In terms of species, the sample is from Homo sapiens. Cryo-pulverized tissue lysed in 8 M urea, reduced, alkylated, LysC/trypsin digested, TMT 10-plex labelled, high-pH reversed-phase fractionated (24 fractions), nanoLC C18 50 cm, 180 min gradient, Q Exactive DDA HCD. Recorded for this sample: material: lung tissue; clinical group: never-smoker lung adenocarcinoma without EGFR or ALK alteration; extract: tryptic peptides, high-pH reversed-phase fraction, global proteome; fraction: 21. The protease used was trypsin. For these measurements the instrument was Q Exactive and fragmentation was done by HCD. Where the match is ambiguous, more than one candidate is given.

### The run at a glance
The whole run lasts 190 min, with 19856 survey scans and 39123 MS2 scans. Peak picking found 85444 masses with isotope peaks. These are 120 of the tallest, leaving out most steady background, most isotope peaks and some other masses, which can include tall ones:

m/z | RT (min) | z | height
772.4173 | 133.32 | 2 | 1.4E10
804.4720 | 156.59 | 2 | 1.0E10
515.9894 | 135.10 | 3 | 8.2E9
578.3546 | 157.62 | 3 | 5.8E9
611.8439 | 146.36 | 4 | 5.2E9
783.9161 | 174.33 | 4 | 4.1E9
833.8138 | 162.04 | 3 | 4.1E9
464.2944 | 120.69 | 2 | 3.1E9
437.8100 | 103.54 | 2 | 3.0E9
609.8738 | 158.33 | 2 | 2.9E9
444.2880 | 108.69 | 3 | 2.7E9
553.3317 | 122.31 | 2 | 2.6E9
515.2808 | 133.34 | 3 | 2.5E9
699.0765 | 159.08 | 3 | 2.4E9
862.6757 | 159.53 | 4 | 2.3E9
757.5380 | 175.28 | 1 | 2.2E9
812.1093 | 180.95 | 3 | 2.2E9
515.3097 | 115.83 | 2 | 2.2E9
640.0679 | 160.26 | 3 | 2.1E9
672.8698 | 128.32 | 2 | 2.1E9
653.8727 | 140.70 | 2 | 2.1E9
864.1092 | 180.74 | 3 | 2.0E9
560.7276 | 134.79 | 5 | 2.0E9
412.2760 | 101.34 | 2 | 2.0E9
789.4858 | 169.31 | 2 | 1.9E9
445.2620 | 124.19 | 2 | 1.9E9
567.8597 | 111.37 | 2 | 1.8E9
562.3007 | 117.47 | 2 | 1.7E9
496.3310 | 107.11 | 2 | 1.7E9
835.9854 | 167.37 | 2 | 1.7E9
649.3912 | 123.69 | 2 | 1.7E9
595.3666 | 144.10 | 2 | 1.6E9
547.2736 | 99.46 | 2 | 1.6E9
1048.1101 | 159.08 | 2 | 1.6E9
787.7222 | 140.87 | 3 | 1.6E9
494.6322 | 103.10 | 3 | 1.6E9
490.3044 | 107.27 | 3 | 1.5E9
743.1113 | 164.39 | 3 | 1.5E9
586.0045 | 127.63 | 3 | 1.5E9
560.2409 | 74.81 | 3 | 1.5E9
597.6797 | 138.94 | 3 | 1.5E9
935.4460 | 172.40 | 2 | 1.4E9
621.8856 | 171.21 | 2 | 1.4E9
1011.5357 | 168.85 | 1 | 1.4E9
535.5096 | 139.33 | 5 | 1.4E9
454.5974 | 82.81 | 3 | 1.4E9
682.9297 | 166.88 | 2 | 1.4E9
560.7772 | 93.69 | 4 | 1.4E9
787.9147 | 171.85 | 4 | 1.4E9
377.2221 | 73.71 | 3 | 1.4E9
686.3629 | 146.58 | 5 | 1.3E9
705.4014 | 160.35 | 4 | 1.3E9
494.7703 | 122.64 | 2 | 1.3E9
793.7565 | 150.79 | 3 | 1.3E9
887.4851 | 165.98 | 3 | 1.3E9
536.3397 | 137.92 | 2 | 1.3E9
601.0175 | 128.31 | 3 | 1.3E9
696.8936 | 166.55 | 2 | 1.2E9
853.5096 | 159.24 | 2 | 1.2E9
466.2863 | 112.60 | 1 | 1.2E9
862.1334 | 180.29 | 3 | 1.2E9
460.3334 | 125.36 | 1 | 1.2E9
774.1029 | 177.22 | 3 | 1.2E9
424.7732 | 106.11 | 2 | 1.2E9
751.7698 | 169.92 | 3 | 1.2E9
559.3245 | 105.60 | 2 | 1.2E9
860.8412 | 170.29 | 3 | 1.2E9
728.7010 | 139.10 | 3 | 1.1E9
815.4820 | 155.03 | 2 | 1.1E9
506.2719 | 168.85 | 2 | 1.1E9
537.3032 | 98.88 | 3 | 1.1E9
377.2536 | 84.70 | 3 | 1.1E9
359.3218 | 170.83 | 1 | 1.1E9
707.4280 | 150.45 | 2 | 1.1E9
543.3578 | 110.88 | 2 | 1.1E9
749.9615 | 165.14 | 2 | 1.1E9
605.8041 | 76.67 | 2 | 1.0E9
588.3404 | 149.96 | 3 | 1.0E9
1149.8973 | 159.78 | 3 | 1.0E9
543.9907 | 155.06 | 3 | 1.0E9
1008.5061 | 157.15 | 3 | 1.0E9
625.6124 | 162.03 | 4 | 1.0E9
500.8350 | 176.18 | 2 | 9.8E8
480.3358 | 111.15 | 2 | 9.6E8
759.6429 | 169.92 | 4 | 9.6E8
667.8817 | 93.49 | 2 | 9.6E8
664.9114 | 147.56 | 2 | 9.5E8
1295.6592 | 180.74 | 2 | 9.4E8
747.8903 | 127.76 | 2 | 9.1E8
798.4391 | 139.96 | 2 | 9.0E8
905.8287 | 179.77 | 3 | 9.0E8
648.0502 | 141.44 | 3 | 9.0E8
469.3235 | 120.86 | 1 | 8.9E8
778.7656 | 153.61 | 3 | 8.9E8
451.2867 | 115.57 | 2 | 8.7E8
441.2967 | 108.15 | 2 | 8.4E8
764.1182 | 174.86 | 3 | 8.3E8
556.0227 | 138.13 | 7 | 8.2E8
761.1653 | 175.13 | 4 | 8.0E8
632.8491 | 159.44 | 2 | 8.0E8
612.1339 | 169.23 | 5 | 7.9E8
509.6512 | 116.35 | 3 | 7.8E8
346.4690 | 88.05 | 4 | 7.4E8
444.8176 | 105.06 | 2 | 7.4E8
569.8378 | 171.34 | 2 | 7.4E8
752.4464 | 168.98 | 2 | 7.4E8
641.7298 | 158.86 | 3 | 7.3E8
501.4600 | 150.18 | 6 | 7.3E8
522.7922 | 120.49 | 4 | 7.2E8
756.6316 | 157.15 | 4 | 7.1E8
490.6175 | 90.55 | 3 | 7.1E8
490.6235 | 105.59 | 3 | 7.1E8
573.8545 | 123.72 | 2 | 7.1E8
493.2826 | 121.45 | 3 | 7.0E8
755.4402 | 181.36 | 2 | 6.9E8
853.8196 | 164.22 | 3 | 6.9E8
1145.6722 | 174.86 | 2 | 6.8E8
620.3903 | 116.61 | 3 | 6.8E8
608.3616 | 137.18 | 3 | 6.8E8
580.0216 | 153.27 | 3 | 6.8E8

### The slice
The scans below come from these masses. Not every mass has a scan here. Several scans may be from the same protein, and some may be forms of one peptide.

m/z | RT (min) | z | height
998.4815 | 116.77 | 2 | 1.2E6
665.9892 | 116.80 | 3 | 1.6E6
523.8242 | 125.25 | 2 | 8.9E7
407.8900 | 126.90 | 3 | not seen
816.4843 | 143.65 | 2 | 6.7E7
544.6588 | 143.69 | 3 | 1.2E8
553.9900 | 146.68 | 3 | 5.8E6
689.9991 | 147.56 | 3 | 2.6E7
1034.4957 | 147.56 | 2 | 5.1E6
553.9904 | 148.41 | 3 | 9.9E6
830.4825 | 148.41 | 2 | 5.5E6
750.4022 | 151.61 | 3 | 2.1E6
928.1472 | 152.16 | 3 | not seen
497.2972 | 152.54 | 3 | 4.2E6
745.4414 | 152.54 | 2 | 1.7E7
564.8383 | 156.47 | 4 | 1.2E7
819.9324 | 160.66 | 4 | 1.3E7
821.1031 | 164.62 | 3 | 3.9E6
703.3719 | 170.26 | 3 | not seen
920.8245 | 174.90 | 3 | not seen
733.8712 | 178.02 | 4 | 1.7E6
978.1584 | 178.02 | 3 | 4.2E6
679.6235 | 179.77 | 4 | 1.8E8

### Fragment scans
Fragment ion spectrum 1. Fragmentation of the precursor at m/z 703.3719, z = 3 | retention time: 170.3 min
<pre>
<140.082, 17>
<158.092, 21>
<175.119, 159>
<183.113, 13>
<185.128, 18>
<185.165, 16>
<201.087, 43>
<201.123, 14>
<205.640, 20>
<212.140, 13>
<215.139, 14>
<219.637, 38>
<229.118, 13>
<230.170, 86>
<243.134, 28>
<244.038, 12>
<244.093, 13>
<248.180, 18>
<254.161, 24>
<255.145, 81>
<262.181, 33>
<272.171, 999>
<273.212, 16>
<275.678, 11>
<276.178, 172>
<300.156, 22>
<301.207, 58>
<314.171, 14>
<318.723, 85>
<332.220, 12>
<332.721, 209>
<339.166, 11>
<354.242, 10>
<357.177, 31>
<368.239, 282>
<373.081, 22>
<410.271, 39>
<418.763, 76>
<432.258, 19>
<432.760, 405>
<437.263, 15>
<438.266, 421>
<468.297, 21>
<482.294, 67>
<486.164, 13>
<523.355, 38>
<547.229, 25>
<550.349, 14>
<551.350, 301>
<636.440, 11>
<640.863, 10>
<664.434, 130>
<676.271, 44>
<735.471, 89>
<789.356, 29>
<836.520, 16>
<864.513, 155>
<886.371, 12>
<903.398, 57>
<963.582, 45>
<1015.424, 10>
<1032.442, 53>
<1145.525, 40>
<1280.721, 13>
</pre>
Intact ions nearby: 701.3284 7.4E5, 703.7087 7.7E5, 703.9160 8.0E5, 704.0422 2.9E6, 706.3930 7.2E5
Leading candidate: [TMT6plex]-AHLLAEVIENLEC[Carbamidomethyl]DPR 99%
Peak labels: 175.119: y1, 272.171: y2, 547.229: y4, 676.271: y5, 789.356: y6, 903.398: y7, 1032.442: y8, 1145.525: y9, 301.207: b1, 438.266: b2, 219.637: b2++, 551.350: b3, 276.178: b3++, 664.434: b4, 332.721: b4++, 735.471: b5, 368.239: b5++, 864.513: b6, 432.760: b6++, 963.582: b7, 482.294: b7++, 158.092: y1-NH3, 254.161: y2-H2O, 255.145: y2-NH3, 886.371: y7-NH3, 1015.424: y8-NH3, 273.212: a1, 410.271: a2, 523.355: a3, 636.440: a4, 836.520: a6, 185.128: int(LA), 201.087: int(AE), 201.123: int(EV-CO), 215.139: int(IE-CO), 229.118: int(EV), 243.134: int(IE), 244.093: int(EN), 300.156: int(AEV), 314.171: int(LAE), 339.166: int(IEN-H2O), 357.177: int(IEN), 230.170: tag ion

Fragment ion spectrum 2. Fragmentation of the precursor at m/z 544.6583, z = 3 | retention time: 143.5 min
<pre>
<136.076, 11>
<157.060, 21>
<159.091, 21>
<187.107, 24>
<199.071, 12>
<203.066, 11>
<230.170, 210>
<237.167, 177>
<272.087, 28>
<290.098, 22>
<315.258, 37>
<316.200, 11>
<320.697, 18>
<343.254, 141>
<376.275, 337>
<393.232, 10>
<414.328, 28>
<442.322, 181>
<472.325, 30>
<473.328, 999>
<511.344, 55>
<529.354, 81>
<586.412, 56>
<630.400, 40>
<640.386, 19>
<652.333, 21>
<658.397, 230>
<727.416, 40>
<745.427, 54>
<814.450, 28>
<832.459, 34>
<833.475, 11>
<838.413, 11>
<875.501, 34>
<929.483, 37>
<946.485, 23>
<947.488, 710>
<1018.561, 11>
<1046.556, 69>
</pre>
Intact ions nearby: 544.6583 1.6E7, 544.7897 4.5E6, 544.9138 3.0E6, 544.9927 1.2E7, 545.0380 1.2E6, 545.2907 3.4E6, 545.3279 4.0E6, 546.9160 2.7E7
Leading candidate: [TMT6plex]-LVSESSDVLPK[TMT6plex] 99%
Peak labels: 376.275: y1, 473.328: y2, 237.167: y2++, 586.412: y3, 343.254: b1, 442.322: b2, 529.354: b3, 658.397: b4, 745.427: b5, 832.459: b6, 947.488: b7, 1046.556: b8, 511.344: b3-H2O, 640.386: b4-H2O, 727.416: b5-H2O, 814.450: b6-H2O, 929.483: b7-H2O, 315.258: a1, 414.328: a2, 630.400: a4, 1018.561: a8, 187.107: int(VS), 203.066: int(SD), 272.087: int(SSD-H2O), 290.098: int(SSD), 230.170: tag ion

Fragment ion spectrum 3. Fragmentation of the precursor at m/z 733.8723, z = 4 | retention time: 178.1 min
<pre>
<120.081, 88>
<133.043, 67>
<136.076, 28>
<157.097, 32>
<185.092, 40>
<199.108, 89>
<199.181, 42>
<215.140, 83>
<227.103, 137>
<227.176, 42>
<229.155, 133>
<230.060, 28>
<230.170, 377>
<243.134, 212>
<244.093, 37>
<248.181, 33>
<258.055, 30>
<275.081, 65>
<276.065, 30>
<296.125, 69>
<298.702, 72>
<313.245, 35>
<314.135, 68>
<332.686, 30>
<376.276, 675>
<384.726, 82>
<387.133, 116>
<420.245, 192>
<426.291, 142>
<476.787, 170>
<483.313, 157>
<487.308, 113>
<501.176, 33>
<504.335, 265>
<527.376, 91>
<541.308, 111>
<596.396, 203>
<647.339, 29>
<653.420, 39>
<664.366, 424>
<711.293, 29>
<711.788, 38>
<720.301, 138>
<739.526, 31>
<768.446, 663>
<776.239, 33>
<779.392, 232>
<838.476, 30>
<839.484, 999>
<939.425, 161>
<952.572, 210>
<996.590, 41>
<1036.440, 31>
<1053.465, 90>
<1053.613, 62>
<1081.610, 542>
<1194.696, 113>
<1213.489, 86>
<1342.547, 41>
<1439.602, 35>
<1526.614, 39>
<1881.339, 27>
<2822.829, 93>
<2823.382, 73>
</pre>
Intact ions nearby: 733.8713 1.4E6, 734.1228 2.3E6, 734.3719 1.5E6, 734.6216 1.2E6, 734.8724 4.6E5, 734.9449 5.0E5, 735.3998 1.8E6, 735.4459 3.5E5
Leading candidate: [TMT6plex]-PVGLGDALELLVSPEC[Carbamidomethyl]NC[Carbamidomethyl]DC[Carbamidomethyl]QK[TMT6plex] 99%
Peak labels: 376.276: y1, 504.335: y2, 664.366: y3, 332.686: y3++, 779.392: y4, 939.425: y5, 1053.465: y6, 1213.489: y7, 1342.547: y8, 1439.602: y9, 720.301: y9++, 1526.614: y10, 426.291: b2, 483.313: b3, 596.396: b4, 653.420: b5, 768.446: b6, 839.484: b7, 952.572: b8, 1081.610: b9, 1194.696: b10, 487.308: y2-NH3, 647.339: y3-NH3, 1036.440: y6-NH3, 711.293: y9-H2O++, 711.788: y9-NH3++, 1053.613: a9, 157.097: int(VG), 185.092: int(SP), 199.108: int(PE-CO), 199.181: int(LL-CO), 215.140: int(LE-CO), 227.103: int(PE), 227.176: int(LL), 243.134: int(LE), 244.093: int(GDA), 275.081: int(C[Carbamidomethyl]N), 276.065: int(C[Carbamidomethyl]D), 296.125: int(SPE-H2O), 314.135: int(SPE), 387.133: int(PEC[Carbamidomethyl]), 501.176: int(PEC[Carbamidomethyl]N), 776.239: int(PEC[Carbamidomethyl]NC[Carbamidomethyl]D), 133.043: immonium C(cam), 230.170: tag ion

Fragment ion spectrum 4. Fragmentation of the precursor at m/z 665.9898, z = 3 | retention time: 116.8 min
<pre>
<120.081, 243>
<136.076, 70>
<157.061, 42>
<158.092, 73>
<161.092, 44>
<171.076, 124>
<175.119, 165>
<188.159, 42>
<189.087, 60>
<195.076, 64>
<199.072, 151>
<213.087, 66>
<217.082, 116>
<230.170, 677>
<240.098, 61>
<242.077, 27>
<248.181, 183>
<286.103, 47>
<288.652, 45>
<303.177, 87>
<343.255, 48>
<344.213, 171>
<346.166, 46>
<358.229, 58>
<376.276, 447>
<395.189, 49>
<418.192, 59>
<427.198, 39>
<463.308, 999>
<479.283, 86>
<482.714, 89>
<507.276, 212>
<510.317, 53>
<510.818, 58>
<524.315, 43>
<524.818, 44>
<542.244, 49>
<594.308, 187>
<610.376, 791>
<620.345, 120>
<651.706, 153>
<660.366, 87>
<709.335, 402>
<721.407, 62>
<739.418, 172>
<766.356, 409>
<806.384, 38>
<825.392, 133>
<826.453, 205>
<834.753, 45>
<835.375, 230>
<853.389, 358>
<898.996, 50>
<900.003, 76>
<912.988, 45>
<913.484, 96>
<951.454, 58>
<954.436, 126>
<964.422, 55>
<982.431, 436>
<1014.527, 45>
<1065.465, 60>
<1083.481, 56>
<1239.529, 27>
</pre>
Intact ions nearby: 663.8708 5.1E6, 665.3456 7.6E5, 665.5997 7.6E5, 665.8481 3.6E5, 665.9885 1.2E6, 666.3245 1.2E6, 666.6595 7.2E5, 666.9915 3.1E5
Leading candidate: [TMT6plex]-NYSDGSETSSEFSK[TMT6plex] 99%
Peak labels: 376.276: y1, 463.308: y2, 610.376: y3, 739.418: y4, 826.453: y5, 913.484: y6, 1014.527: y7, 344.213: b1, 507.276: b2, 594.308: b3, 709.335: b4, 766.356: b5, 853.389: b6, 982.431: b7, 1083.481: b8, 721.407: y4-H2O, 835.375: b6-H2O, 964.422: b7-H2O, 1065.465: b8-H2O, 1239.529: b10-H2O, 479.283: a2, 825.392: a6, 954.436: a7, 161.092: int(TS-CO), 171.076: int(TS-H2O), 189.087: int(TS), 199.072: int(SE-H2O), 217.082: int(SE), 120.081: immonium F, 136.076: immonium Y, 230.170: tag ion

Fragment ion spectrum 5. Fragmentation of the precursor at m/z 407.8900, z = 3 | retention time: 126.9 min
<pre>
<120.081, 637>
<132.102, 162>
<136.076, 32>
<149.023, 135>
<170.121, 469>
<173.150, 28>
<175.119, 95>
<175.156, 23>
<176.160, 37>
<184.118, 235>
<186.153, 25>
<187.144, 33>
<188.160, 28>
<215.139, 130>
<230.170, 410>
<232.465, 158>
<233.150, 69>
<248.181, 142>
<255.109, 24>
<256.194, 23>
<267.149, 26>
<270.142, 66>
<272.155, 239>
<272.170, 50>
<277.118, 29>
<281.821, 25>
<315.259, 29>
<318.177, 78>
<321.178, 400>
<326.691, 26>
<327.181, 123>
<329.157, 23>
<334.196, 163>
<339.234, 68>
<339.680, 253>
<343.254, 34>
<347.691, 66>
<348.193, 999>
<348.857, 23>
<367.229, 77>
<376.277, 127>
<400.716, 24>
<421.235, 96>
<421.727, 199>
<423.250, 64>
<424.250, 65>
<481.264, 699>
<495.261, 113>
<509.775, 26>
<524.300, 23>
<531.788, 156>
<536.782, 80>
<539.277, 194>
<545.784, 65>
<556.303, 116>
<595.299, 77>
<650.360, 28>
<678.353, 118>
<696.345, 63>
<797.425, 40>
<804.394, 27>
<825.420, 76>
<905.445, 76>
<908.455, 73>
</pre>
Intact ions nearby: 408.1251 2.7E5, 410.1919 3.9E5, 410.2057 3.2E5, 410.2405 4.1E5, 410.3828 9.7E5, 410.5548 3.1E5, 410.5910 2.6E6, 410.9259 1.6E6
Leading candidate: [TMT6plex]-HGDRFFTI 99%
Peak labels: 132.102: y1, 233.150: y2, 367.229: b1, 184.118: b1++, 424.250: b2, 539.277: b3, 270.142: b3++, 348.193: b4++, 421.727: b5++, 495.261: b6++, 545.784: b7++, 215.139: y2-H2O, 678.353: b4-NH3, 339.680: b4-NH3++, 825.420: b5-NH3, 536.782: b7-H2O++, 339.234: a1, 329.157: int(GDR), 120.081: immonium F, 230.170: tag ion

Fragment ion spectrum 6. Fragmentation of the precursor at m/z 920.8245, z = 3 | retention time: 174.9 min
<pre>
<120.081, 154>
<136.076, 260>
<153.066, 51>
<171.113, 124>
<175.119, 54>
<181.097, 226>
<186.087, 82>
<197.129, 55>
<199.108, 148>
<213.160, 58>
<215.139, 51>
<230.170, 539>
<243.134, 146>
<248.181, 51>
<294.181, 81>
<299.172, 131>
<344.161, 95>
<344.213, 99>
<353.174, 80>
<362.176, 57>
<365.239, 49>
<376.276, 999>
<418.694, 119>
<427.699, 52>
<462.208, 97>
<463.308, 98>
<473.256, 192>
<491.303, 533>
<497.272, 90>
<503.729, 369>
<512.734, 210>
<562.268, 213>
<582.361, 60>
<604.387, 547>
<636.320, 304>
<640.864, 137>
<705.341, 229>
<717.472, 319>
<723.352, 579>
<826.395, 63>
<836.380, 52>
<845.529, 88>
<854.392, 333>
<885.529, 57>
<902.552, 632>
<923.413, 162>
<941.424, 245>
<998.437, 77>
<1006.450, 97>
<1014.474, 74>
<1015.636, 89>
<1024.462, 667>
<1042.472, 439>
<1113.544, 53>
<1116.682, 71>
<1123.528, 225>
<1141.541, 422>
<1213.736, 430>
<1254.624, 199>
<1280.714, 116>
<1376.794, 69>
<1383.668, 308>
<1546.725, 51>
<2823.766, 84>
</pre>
Leading candidate: [TMT6plex]-NEYSMSTVLEYPTIGQLIDK[TMT6plex] selected as M+1 99%
Peak labels: 376.276: y1, 491.303: y2, 604.387: y3, 717.472: y4, 845.529: y5, 902.552: y6, 1015.636: y7, 1116.682: y8, 1213.736: y9, 1376.794: y10, 344.213: b1, 473.256: b2, 636.320: b3, 723.352: b4, 854.392: b5, 941.424: b6, 1042.472: b7, 1141.541: b8, 1254.624: b9, 1383.668: b10, 1546.725: b11, 294.181: y3-NH3++, 885.529: y6-NH3, 705.341: b4-H2O, 836.380: b5-H2O, 923.413: b6-H2O, 1024.462: b7-H2O, 1123.528: b8-H2O, 826.395: a5, 1014.474: a7, 1113.544: a8, 171.113: int(IG), 181.097: int(PT-H2O), 186.087: int(GQ), 197.129: int(TI-H2O), 199.108: int(PT), 213.160: int(VL), 215.139: int(TI), 243.134: int(LE), 299.172: int(IGQ), 497.272: int(PTIGQ), 136.076: immonium Y, 230.170: tag ion

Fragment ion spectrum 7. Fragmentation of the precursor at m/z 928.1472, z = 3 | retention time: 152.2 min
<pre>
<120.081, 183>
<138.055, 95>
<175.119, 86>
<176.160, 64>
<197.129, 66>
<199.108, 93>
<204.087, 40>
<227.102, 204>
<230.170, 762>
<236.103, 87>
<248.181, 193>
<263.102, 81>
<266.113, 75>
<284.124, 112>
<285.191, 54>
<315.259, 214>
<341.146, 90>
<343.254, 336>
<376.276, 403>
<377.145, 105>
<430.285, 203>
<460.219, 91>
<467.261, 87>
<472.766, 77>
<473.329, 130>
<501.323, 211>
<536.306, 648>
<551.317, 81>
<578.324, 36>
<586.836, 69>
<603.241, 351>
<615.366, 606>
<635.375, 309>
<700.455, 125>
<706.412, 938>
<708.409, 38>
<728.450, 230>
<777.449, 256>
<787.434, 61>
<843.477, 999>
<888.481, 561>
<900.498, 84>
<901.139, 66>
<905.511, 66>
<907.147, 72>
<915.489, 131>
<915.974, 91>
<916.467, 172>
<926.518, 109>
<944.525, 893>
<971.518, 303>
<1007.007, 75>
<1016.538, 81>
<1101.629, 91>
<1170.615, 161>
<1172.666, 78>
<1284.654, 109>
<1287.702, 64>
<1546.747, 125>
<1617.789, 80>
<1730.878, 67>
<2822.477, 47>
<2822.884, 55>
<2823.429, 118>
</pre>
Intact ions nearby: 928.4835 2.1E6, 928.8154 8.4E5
Leading candidate: [TMT6plex]-ISANIDTPEGGFDAIM[Oxidation]QAAVC[Carbamidomethyl]K[TMT6plex] 99%
Peak labels: 376.276: y1, 536.306: y2, 635.375: y3, 706.412: y4, 777.449: y5, 905.511: y6, 343.254: b1, 430.285: b2, 501.323: b3, 615.366: b4, 728.450: b5, 843.477: b6, 944.525: b7, 1170.615: b9, 1284.654: b11, 1546.747: b13, 1617.789: b14, 1730.878: b15, 888.481: y6-NH3, 1101.629: y8-CH4SO, 1172.666: y9-CH4SO, 926.518: b7-H2O, 315.259: a1, 473.329: a3, 700.455: a5, 199.108: int(TP), 227.102: int(PE), 263.102: int(FD), 266.113: int(PEG-H2O), 284.124: int(PEG), 341.146: int(PEGG), 377.145: int(GGFD), 460.219: int(AIM[Oxidation]Q), 603.241: int(PEGGFD), 120.081: immonium F, 230.170: tag ion

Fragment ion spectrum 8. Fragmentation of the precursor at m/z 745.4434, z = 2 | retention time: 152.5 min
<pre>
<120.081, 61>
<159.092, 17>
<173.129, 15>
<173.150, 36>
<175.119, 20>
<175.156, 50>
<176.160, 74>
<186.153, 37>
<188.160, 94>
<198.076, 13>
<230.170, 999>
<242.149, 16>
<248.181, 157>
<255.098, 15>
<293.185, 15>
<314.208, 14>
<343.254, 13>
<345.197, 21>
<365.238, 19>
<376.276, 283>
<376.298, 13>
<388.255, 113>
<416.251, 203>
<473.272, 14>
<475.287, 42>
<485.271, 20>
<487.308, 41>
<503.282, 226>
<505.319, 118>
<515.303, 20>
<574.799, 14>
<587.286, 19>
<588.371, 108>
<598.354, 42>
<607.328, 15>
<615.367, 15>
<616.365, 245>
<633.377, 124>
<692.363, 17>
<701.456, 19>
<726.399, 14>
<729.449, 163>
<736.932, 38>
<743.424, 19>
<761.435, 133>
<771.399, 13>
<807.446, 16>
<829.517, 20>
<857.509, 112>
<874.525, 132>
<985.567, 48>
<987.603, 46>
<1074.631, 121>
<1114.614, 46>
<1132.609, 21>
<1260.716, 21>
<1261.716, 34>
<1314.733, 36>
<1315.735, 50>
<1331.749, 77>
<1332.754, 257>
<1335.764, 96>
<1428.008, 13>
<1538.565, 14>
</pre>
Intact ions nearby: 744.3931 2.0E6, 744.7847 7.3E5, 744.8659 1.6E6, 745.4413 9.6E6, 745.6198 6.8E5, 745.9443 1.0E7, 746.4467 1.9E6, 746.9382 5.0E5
Leading candidate: [TMT6plex]-WSLLQQQ[Deamidated]K[TMT6plex] 99%
Peak labels: 376.276: y1, 505.319: y2, 633.377: y3, 761.435: y4, 874.525: y5, 987.603: y6, 1074.631: y7, 416.251: b1, 503.282: b2, 616.365: b3, 729.449: b4, 857.509: b5, 985.567: b6, 1114.614: b7, 487.308: y2-H2O, 615.367: y3-H2O, 743.424: y4-H2O, 485.271: b2-H2O, 598.354: b3-H2O, 388.255: a1, 475.287: a2, 588.371: a3, 701.456: a4, 829.517: a5, 736.932: p-NH3++, 242.149: int(LQ), 314.208: int(SLL), 159.092: immonium W, 230.170: tag ion

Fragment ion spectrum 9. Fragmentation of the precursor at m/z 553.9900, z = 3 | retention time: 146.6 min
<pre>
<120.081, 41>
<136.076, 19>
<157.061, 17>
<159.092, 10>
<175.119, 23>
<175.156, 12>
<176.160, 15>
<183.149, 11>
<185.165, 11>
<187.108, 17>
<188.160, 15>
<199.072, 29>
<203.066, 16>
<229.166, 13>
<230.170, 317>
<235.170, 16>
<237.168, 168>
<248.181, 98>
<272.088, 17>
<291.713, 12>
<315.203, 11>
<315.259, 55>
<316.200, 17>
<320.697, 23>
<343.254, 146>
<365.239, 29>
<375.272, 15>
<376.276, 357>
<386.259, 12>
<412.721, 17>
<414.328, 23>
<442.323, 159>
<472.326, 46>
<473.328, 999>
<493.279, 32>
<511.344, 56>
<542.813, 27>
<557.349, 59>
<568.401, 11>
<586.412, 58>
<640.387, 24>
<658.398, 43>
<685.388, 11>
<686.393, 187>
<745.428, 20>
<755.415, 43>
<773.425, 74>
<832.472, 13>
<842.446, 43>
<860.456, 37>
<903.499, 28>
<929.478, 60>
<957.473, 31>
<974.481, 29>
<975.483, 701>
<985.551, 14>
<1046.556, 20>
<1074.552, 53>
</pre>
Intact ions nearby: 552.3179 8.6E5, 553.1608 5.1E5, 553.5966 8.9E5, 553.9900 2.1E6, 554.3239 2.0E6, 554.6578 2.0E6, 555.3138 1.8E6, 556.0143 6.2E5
Relative to scan 2, this peptide measures about 28.00 Da heavier. Shared peaks include that scan's b1, b2, b4, y1, y2, y2++ and y3. Shifted by that mass: scan 2's b5 to 773.425, b6 to 860.456, b7 to 975.483, b8 to 1074.552.
Leading candidate: [TMT6plex]-LVSES[Formyl]SDVLPK[TMT6plex] 55%; alternatively [TMT6plex]-LVS[Formyl]ESSDVLPK[TMT6plex] 30%
These differ only in where the modification sits.
Peak labels (first sequence): 376.276: y1, 473.328: y2, 237.168: y2++, 586.412: y3, 343.254: b1, 442.323: b2, 658.398: b4, 773.425: b5, 860.456: b6, 975.483: b7, 1074.552: b8, 568.401: y3-H2O, 493.279: y7-NH3++, 511.344: b3-H2O, 640.387: b4-H2O, 755.415: b5-H2O, 842.446: b6-H2O, 957.473: b7-H2O, 315.259: a1, 414.328: a2, 745.428: a5, 1046.556: a8, 187.108: int(VS), 203.066: int(S[Formyl]S), 230.170: tag ion

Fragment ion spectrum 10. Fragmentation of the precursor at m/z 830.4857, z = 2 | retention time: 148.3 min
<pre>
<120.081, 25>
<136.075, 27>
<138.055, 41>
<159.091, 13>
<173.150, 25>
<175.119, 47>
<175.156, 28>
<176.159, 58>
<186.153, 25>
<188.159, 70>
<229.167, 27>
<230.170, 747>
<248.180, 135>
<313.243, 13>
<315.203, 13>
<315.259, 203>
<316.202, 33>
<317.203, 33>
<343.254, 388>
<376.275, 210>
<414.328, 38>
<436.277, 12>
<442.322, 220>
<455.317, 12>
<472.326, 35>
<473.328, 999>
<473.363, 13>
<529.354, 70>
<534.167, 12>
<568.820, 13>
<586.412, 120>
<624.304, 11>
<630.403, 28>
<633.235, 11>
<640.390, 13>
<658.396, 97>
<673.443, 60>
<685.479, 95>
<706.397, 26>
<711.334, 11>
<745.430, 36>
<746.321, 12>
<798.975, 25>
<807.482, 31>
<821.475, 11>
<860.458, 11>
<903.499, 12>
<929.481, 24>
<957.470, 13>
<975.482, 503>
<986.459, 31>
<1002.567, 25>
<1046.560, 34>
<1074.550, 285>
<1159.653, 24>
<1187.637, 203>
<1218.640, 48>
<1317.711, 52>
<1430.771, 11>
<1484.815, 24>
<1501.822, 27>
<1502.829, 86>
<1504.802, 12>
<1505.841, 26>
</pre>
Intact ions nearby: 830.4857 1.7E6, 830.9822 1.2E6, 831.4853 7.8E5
Against scan 2, the neutral mass is about 28.00 Da heavier. The peaks in common include scan 2's b1, b2, b3, b4, b5, y1, y2 and y3. Shifted by that mass: scan 2's b6 to 860.458, b7 to 975.482, b8 to 1074.550.
Leading candidate: [TMT6plex]-LVSESS[Formyl]DVLPK[TMT6plex] 85%
Peak labels: 376.275: y1, 473.328: y2, 586.412: y3, 685.479: y4, 1002.567: y7, 1218.640: y9, 1317.711: y10, 343.254: b1, 442.322: b2, 529.354: b3, 658.396: b4, 745.430: b5, 860.458: b6, 975.482: b7, 1074.550: b8, 1187.637: b9, 455.317: y2-H2O, 640.390: b4-H2O, 957.470: b7-H2O, 315.259: a1, 414.328: a2, 630.403: a4, 1046.560: a8, 821.475: p-H2O++, 230.170: tag ion

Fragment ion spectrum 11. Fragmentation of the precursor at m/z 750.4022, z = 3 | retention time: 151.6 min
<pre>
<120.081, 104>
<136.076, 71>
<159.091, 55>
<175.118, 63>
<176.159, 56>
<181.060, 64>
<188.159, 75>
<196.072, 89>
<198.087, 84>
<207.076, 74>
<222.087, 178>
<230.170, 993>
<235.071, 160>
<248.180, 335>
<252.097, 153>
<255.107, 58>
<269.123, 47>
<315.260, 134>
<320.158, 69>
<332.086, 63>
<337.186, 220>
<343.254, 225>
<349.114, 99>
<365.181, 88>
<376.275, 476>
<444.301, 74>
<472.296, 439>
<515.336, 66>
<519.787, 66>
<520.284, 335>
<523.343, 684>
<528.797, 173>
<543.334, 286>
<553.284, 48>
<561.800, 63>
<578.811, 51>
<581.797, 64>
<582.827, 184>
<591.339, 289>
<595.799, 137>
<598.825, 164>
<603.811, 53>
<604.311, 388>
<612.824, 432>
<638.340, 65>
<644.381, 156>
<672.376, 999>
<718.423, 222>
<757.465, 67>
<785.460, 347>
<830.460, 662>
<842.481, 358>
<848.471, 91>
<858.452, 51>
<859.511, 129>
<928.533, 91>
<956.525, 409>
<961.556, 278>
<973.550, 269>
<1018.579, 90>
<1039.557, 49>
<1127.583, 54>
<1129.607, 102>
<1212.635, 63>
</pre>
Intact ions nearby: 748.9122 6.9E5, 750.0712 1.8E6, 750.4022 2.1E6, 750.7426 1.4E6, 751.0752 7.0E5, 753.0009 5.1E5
Leading candidate: [TMT6plex]-LEAELGNM[Oxidation]QGLVED[Dehydrated]FK[TMT6plex] 60%; alternatively [TMT6plex]-LEAELGNM[Oxidation]QGLVE[Dehydrated]DFK[TMT6plex] 25%
These differ only in where the modification sits.
Peak labels (first sequence): 376.275: y1, 523.343: y2, 848.471: y5, 961.556: y6, 1018.579: y7, 343.254: b1, 472.296: b2, 543.334: b3, 672.376: b4, 785.460: b5, 842.481: b6, 956.525: b7, 830.460: y5-H2O, 1129.607: y8-NH3, 1039.557: b8-CH4SO, 315.260: a1, 444.301: a2, 515.336: a3, 644.381: a4, 757.465: a5, 928.533: a7, 120.081: immonium F, 230.170: tag ion

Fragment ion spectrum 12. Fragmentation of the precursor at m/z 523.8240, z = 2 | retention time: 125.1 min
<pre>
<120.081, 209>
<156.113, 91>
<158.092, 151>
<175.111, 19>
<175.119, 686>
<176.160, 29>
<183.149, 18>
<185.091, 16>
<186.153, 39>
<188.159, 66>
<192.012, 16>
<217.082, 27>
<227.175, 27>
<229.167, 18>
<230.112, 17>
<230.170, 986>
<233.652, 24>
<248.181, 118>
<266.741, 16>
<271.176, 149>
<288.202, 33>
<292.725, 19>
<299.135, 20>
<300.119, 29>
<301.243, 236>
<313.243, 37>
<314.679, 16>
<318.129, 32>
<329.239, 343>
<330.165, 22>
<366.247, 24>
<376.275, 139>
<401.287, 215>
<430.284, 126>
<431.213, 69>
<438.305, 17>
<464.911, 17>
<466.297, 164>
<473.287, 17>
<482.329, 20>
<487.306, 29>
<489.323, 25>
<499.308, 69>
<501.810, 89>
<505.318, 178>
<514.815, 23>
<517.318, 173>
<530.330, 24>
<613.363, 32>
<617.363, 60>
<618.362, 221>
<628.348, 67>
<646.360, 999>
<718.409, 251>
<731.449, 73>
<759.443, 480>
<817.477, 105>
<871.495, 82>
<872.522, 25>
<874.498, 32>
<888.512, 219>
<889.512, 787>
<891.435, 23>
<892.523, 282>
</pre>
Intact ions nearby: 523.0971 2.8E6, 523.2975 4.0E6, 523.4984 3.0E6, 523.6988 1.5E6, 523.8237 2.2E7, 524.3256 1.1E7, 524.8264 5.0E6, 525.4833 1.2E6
Leading candidate: [TMT6plex]-VTSELLR 99%
Peak labels: 175.119: y1, 288.202: y2, 401.287: y3, 530.330: y4, 617.363: y5, 718.409: y6, 329.239: b1, 430.284: b2, 517.318: b3, 646.360: b4, 759.443: b5, 872.522: b6, 158.092: y1-NH3, 271.176: y2-NH3, 499.308: b3-H2O, 628.348: b4-H2O, 301.243: a1, 489.323: a3, 618.362: a4, 731.449: a5, 514.815: p-H2O++, 217.082: int(SE), 227.175: int(LL), 300.119: int(TSE-H2O), 318.129: int(TSE), 330.165: int(SEL), 431.213: int(TSEL), 230.170: tag ion

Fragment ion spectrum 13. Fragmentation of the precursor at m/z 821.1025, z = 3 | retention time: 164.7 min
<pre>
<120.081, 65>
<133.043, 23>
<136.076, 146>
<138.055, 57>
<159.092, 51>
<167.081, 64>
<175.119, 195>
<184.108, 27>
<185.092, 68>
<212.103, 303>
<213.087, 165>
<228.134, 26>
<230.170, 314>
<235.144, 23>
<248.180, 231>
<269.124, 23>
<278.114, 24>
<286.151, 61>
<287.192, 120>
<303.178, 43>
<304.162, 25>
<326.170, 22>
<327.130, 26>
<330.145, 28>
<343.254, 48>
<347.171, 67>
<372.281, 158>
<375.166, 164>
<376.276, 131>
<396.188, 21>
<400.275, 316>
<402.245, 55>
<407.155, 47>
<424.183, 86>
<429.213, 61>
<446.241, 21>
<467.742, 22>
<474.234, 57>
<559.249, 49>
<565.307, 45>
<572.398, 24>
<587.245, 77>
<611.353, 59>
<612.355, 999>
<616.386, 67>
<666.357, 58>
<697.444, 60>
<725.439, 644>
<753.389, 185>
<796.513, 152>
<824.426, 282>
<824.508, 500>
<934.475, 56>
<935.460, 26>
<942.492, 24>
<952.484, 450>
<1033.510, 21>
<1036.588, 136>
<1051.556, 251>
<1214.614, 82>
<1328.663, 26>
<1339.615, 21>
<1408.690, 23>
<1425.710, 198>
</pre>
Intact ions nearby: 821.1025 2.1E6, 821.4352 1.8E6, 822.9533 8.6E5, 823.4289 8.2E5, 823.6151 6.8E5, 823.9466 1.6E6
Leading candidate: [TMT6plex]-GLPDLVPDPNYVQASTYVQR 99%
Peak labels: 175.119: y1, 303.178: y2, 402.245: y3, 565.307: y4, 666.357: y5, 753.389: y6, 824.426: y7, 952.484: y8, 1051.556: y9, 1214.614: y10, 1328.663: y11, 1425.710: y12, 287.192: b1, 400.275: b2, 612.355: b4, 725.439: b5, 824.508: b6, 1036.588: b8, 286.151: y2-NH3, 934.475: y8-H2O, 935.460: y8-NH3, 467.742: y8-H2O++, 1408.690: y12-NH3, 372.281: a2, 697.444: a5, 796.513: a6, 184.108: int(PN-CO), 185.092: int(PD-CO), 212.103: int(PN), 213.087: int(PD), 228.134: int(VQ), 278.114: int(NY), 326.170: int(LPD), 327.130: int(DPN), 375.166: int(PNY), 424.183: int(PDPN), 474.234: int(PNYV), 587.245: int(PDPNY), 136.076: immonium Y, 230.170: tag ion

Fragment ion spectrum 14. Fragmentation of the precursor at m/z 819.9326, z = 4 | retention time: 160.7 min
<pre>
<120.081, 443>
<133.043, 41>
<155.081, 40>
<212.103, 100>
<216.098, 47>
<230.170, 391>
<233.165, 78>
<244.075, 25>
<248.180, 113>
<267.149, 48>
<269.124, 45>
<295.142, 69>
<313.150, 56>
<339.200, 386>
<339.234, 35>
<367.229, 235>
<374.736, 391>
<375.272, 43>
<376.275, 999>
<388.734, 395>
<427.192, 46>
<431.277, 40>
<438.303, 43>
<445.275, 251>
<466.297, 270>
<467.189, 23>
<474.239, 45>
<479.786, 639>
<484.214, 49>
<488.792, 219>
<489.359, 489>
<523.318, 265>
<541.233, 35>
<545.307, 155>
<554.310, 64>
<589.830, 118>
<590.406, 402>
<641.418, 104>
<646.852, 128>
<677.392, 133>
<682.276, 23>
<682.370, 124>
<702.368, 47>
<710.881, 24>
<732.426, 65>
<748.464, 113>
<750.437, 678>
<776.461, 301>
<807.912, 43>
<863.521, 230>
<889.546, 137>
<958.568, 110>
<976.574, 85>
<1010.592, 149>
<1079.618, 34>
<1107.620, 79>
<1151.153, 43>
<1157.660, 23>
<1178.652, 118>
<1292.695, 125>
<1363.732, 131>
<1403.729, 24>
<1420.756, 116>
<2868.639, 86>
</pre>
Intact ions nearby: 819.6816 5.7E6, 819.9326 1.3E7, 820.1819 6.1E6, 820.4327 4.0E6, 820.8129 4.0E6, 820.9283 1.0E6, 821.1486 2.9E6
Leading candidate: [TMT6plex]-HVGPGVLSMANAGPNTNGSQFFIC[Carbamidomethyl]TIK[TMT6plex] selected as M+1 75%; alternatively [TMT6plex]-HVGPGVLSMANAGPNTN[Deamidated]GSQFFIC[Carbamidomethyl]TIK[TMT6plex] 10%
Peak labels (first sequence): 376.275: y1, 489.359: y2, 590.406: y3, 750.437: y4, 863.521: y5, 1010.592: y6, 1157.660: y7, 367.229: b1, 466.297: b2, 523.318: b3, 677.392: b5, 339.200: b5++, 776.461: b6, 388.734: b6++, 889.546: b7, 445.275: b7++, 976.574: b8, 488.792: b8++, 1107.620: b9, 554.310: b9++, 1178.652: b10, 589.830: b10++, 1292.695: b11, 646.852: b11++, 1363.732: b12, 682.370: b12++, 1420.756: b13, 710.881: b13++, 732.426: y4-H2O, 958.568: b8-H2O, 479.786: b8-H2O++, 545.307: b9-H2O++, 1403.729: b13-NH3, 702.368: b13-NH3++, 807.912: b15-NH3++, 339.234: a1, 438.303: a2, 748.464: a6, 1079.618: a9, 155.081: int(GP), 212.103: int(PN), 216.098: int(NT), 267.149: int(FF-CO), 269.124: int(GPN), 295.142: int(FF), 313.150: int(PNT), 427.192: int(PNTN), 484.214: int(PNTNG), 120.081: immonium F, 133.043: immonium C(cam), 230.170: tag ion

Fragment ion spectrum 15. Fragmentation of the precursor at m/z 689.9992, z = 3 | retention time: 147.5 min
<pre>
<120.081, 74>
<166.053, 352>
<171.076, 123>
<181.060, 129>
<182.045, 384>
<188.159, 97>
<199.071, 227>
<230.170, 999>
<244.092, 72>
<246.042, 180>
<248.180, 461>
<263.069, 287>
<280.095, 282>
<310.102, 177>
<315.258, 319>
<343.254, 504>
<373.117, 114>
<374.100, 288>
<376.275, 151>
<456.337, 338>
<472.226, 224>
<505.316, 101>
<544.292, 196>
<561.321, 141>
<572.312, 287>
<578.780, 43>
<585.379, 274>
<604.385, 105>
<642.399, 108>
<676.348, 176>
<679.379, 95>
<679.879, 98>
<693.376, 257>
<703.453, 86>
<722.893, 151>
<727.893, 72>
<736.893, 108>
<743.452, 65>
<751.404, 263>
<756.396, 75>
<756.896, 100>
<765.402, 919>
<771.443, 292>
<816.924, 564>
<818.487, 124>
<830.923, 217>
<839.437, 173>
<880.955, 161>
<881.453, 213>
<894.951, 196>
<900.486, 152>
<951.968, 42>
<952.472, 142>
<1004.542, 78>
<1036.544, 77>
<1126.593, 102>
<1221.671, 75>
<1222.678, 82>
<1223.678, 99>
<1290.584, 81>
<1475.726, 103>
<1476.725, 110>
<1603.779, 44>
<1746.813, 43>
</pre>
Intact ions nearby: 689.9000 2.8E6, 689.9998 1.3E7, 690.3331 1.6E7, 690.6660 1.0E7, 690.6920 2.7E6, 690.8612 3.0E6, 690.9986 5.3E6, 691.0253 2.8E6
Leading candidate: [TMT6plex]-LLEGEESRLESGMQNM[Oxidation] 99%
Peak labels: 166.053: y1, 280.095: y2, 343.254: b1, 456.337: b2, 585.379: b3, 642.399: b4, 771.443: b5, 900.486: b6, 572.312: b8++, 693.376: b10++, 736.893: b11++, 765.402: b12++, 830.923: b13++, 894.951: b14++, 951.968: b15++, 263.069: y2-NH3, 1126.593: b8-NH3, 727.893: b11-H2O++, 756.396: b12-H2O++, 756.896: b12-NH3++, 315.258: a1, 743.452: a5, 230.170: tag ion

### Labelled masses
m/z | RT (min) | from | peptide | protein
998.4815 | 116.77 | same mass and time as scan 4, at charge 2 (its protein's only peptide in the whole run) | [TMT6plex]-NYSDGSETSSEFSK[TMT6plex] | OSBPL3 (rests on one peptide)
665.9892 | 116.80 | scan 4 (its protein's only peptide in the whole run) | [TMT6plex]-NYSDGSETSSEFSK[TMT6plex] | OSBPL3 (rests on one peptide)
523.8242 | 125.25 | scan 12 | [TMT6plex]-VTSELLR | XPNPEP1 (or a close relative)
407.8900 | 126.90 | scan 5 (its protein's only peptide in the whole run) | [TMT6plex]-HGDRFFTI | NAT1 (rests on one peptide)
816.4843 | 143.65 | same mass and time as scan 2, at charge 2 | [TMT6plex]-LVSESSDVLPK[TMT6plex] | KRT8 (or a close relative)
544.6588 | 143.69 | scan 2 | [TMT6plex]-LVSESSDVLPK[TMT6plex] | KRT8 (or a close relative)
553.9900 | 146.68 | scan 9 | [TMT6plex]-LVSES[Formyl]SDVLPK[TMT6plex] (site uncertain) | KRT8 (or a close relative)
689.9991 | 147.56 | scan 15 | [TMT6plex]-LLEGEESRLESGMQNM[Oxidation] | KRT8 (or a close relative)
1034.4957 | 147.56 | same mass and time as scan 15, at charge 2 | [TMT6plex]-LLEGEESRLESGMQNM[Oxidation] | KRT8 (or a close relative)
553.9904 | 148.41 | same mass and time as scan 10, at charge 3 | [TMT6plex]-LVSESS[Formyl]DVLPK[TMT6plex] | KRT8 (or a close relative)
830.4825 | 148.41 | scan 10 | [TMT6plex]-LVSESS[Formyl]DVLPK[TMT6plex] | KRT8 (or a close relative)
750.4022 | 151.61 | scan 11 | [TMT6plex]-LEAELGNM[Oxidation]QGLVED[Dehydrated]FK[TMT6plex] (site uncertain) | KRT8 (or a close relative)
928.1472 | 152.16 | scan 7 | [TMT6plex]-ISANIDTPEGGFDAIM[Oxidation]QAAVC[Carbamidomethyl]K[TMT6plex] | ITGB6
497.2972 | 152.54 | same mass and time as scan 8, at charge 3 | [TMT6plex]-WSLLQQQ[Deamidated]K[TMT6plex] | KRT8 (or a close relative)
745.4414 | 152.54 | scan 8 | [TMT6plex]-WSLLQQQ[Deamidated]K[TMT6plex] | KRT8 (or a close relative)
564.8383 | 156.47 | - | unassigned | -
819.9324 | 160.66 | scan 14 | [TMT6plex]-HVGPGVLSMANAGPNTNGSQFFIC[Carbamidomethyl]TIK[TMT6plex] selected as M+1 (modification uncertain) | PPIF
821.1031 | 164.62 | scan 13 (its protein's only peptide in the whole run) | [TMT6plex]-GLPDLVPDPNYVQASTYVQR | LOXL1 (rests on one peptide)
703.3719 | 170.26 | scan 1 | [TMT6plex]-AHLLAEVIENLEC[Carbamidomethyl]DPR | DCPS
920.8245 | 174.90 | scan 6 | [TMT6plex]-NEYSMSTVLEYPTIGQLIDK[TMT6plex] selected as M+1 | ITGB6
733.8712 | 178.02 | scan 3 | [TMT6plex]-PVGLGDALELLVSPEC[Carbamidomethyl]NC[Carbamidomethyl]DC[Carbamidomethyl]QK[TMT6plex] | ITGB6
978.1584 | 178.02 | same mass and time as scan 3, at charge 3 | [TMT6plex]-PVGLGDALELLVSPEC[Carbamidomethyl]NC[Carbamidomethyl]DC[Carbamidomethyl]QK[TMT6plex] | ITGB6
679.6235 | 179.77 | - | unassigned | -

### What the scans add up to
- Scans 2, 8, 9, 10, 11 and 15: 4 peptides of Keratin, type II cytoskeletal 8 (KRT8, P05787). These scans cover residues 123-130, 161-176, 394-409 and 473-483 of its 483 residues.
- Scans 3, 6 and 7: 3 peptides of Integrin beta-6 (ITGB6, P18564). These scans cover residues 232-253, 299-318 and 437-458 of its 788 residues.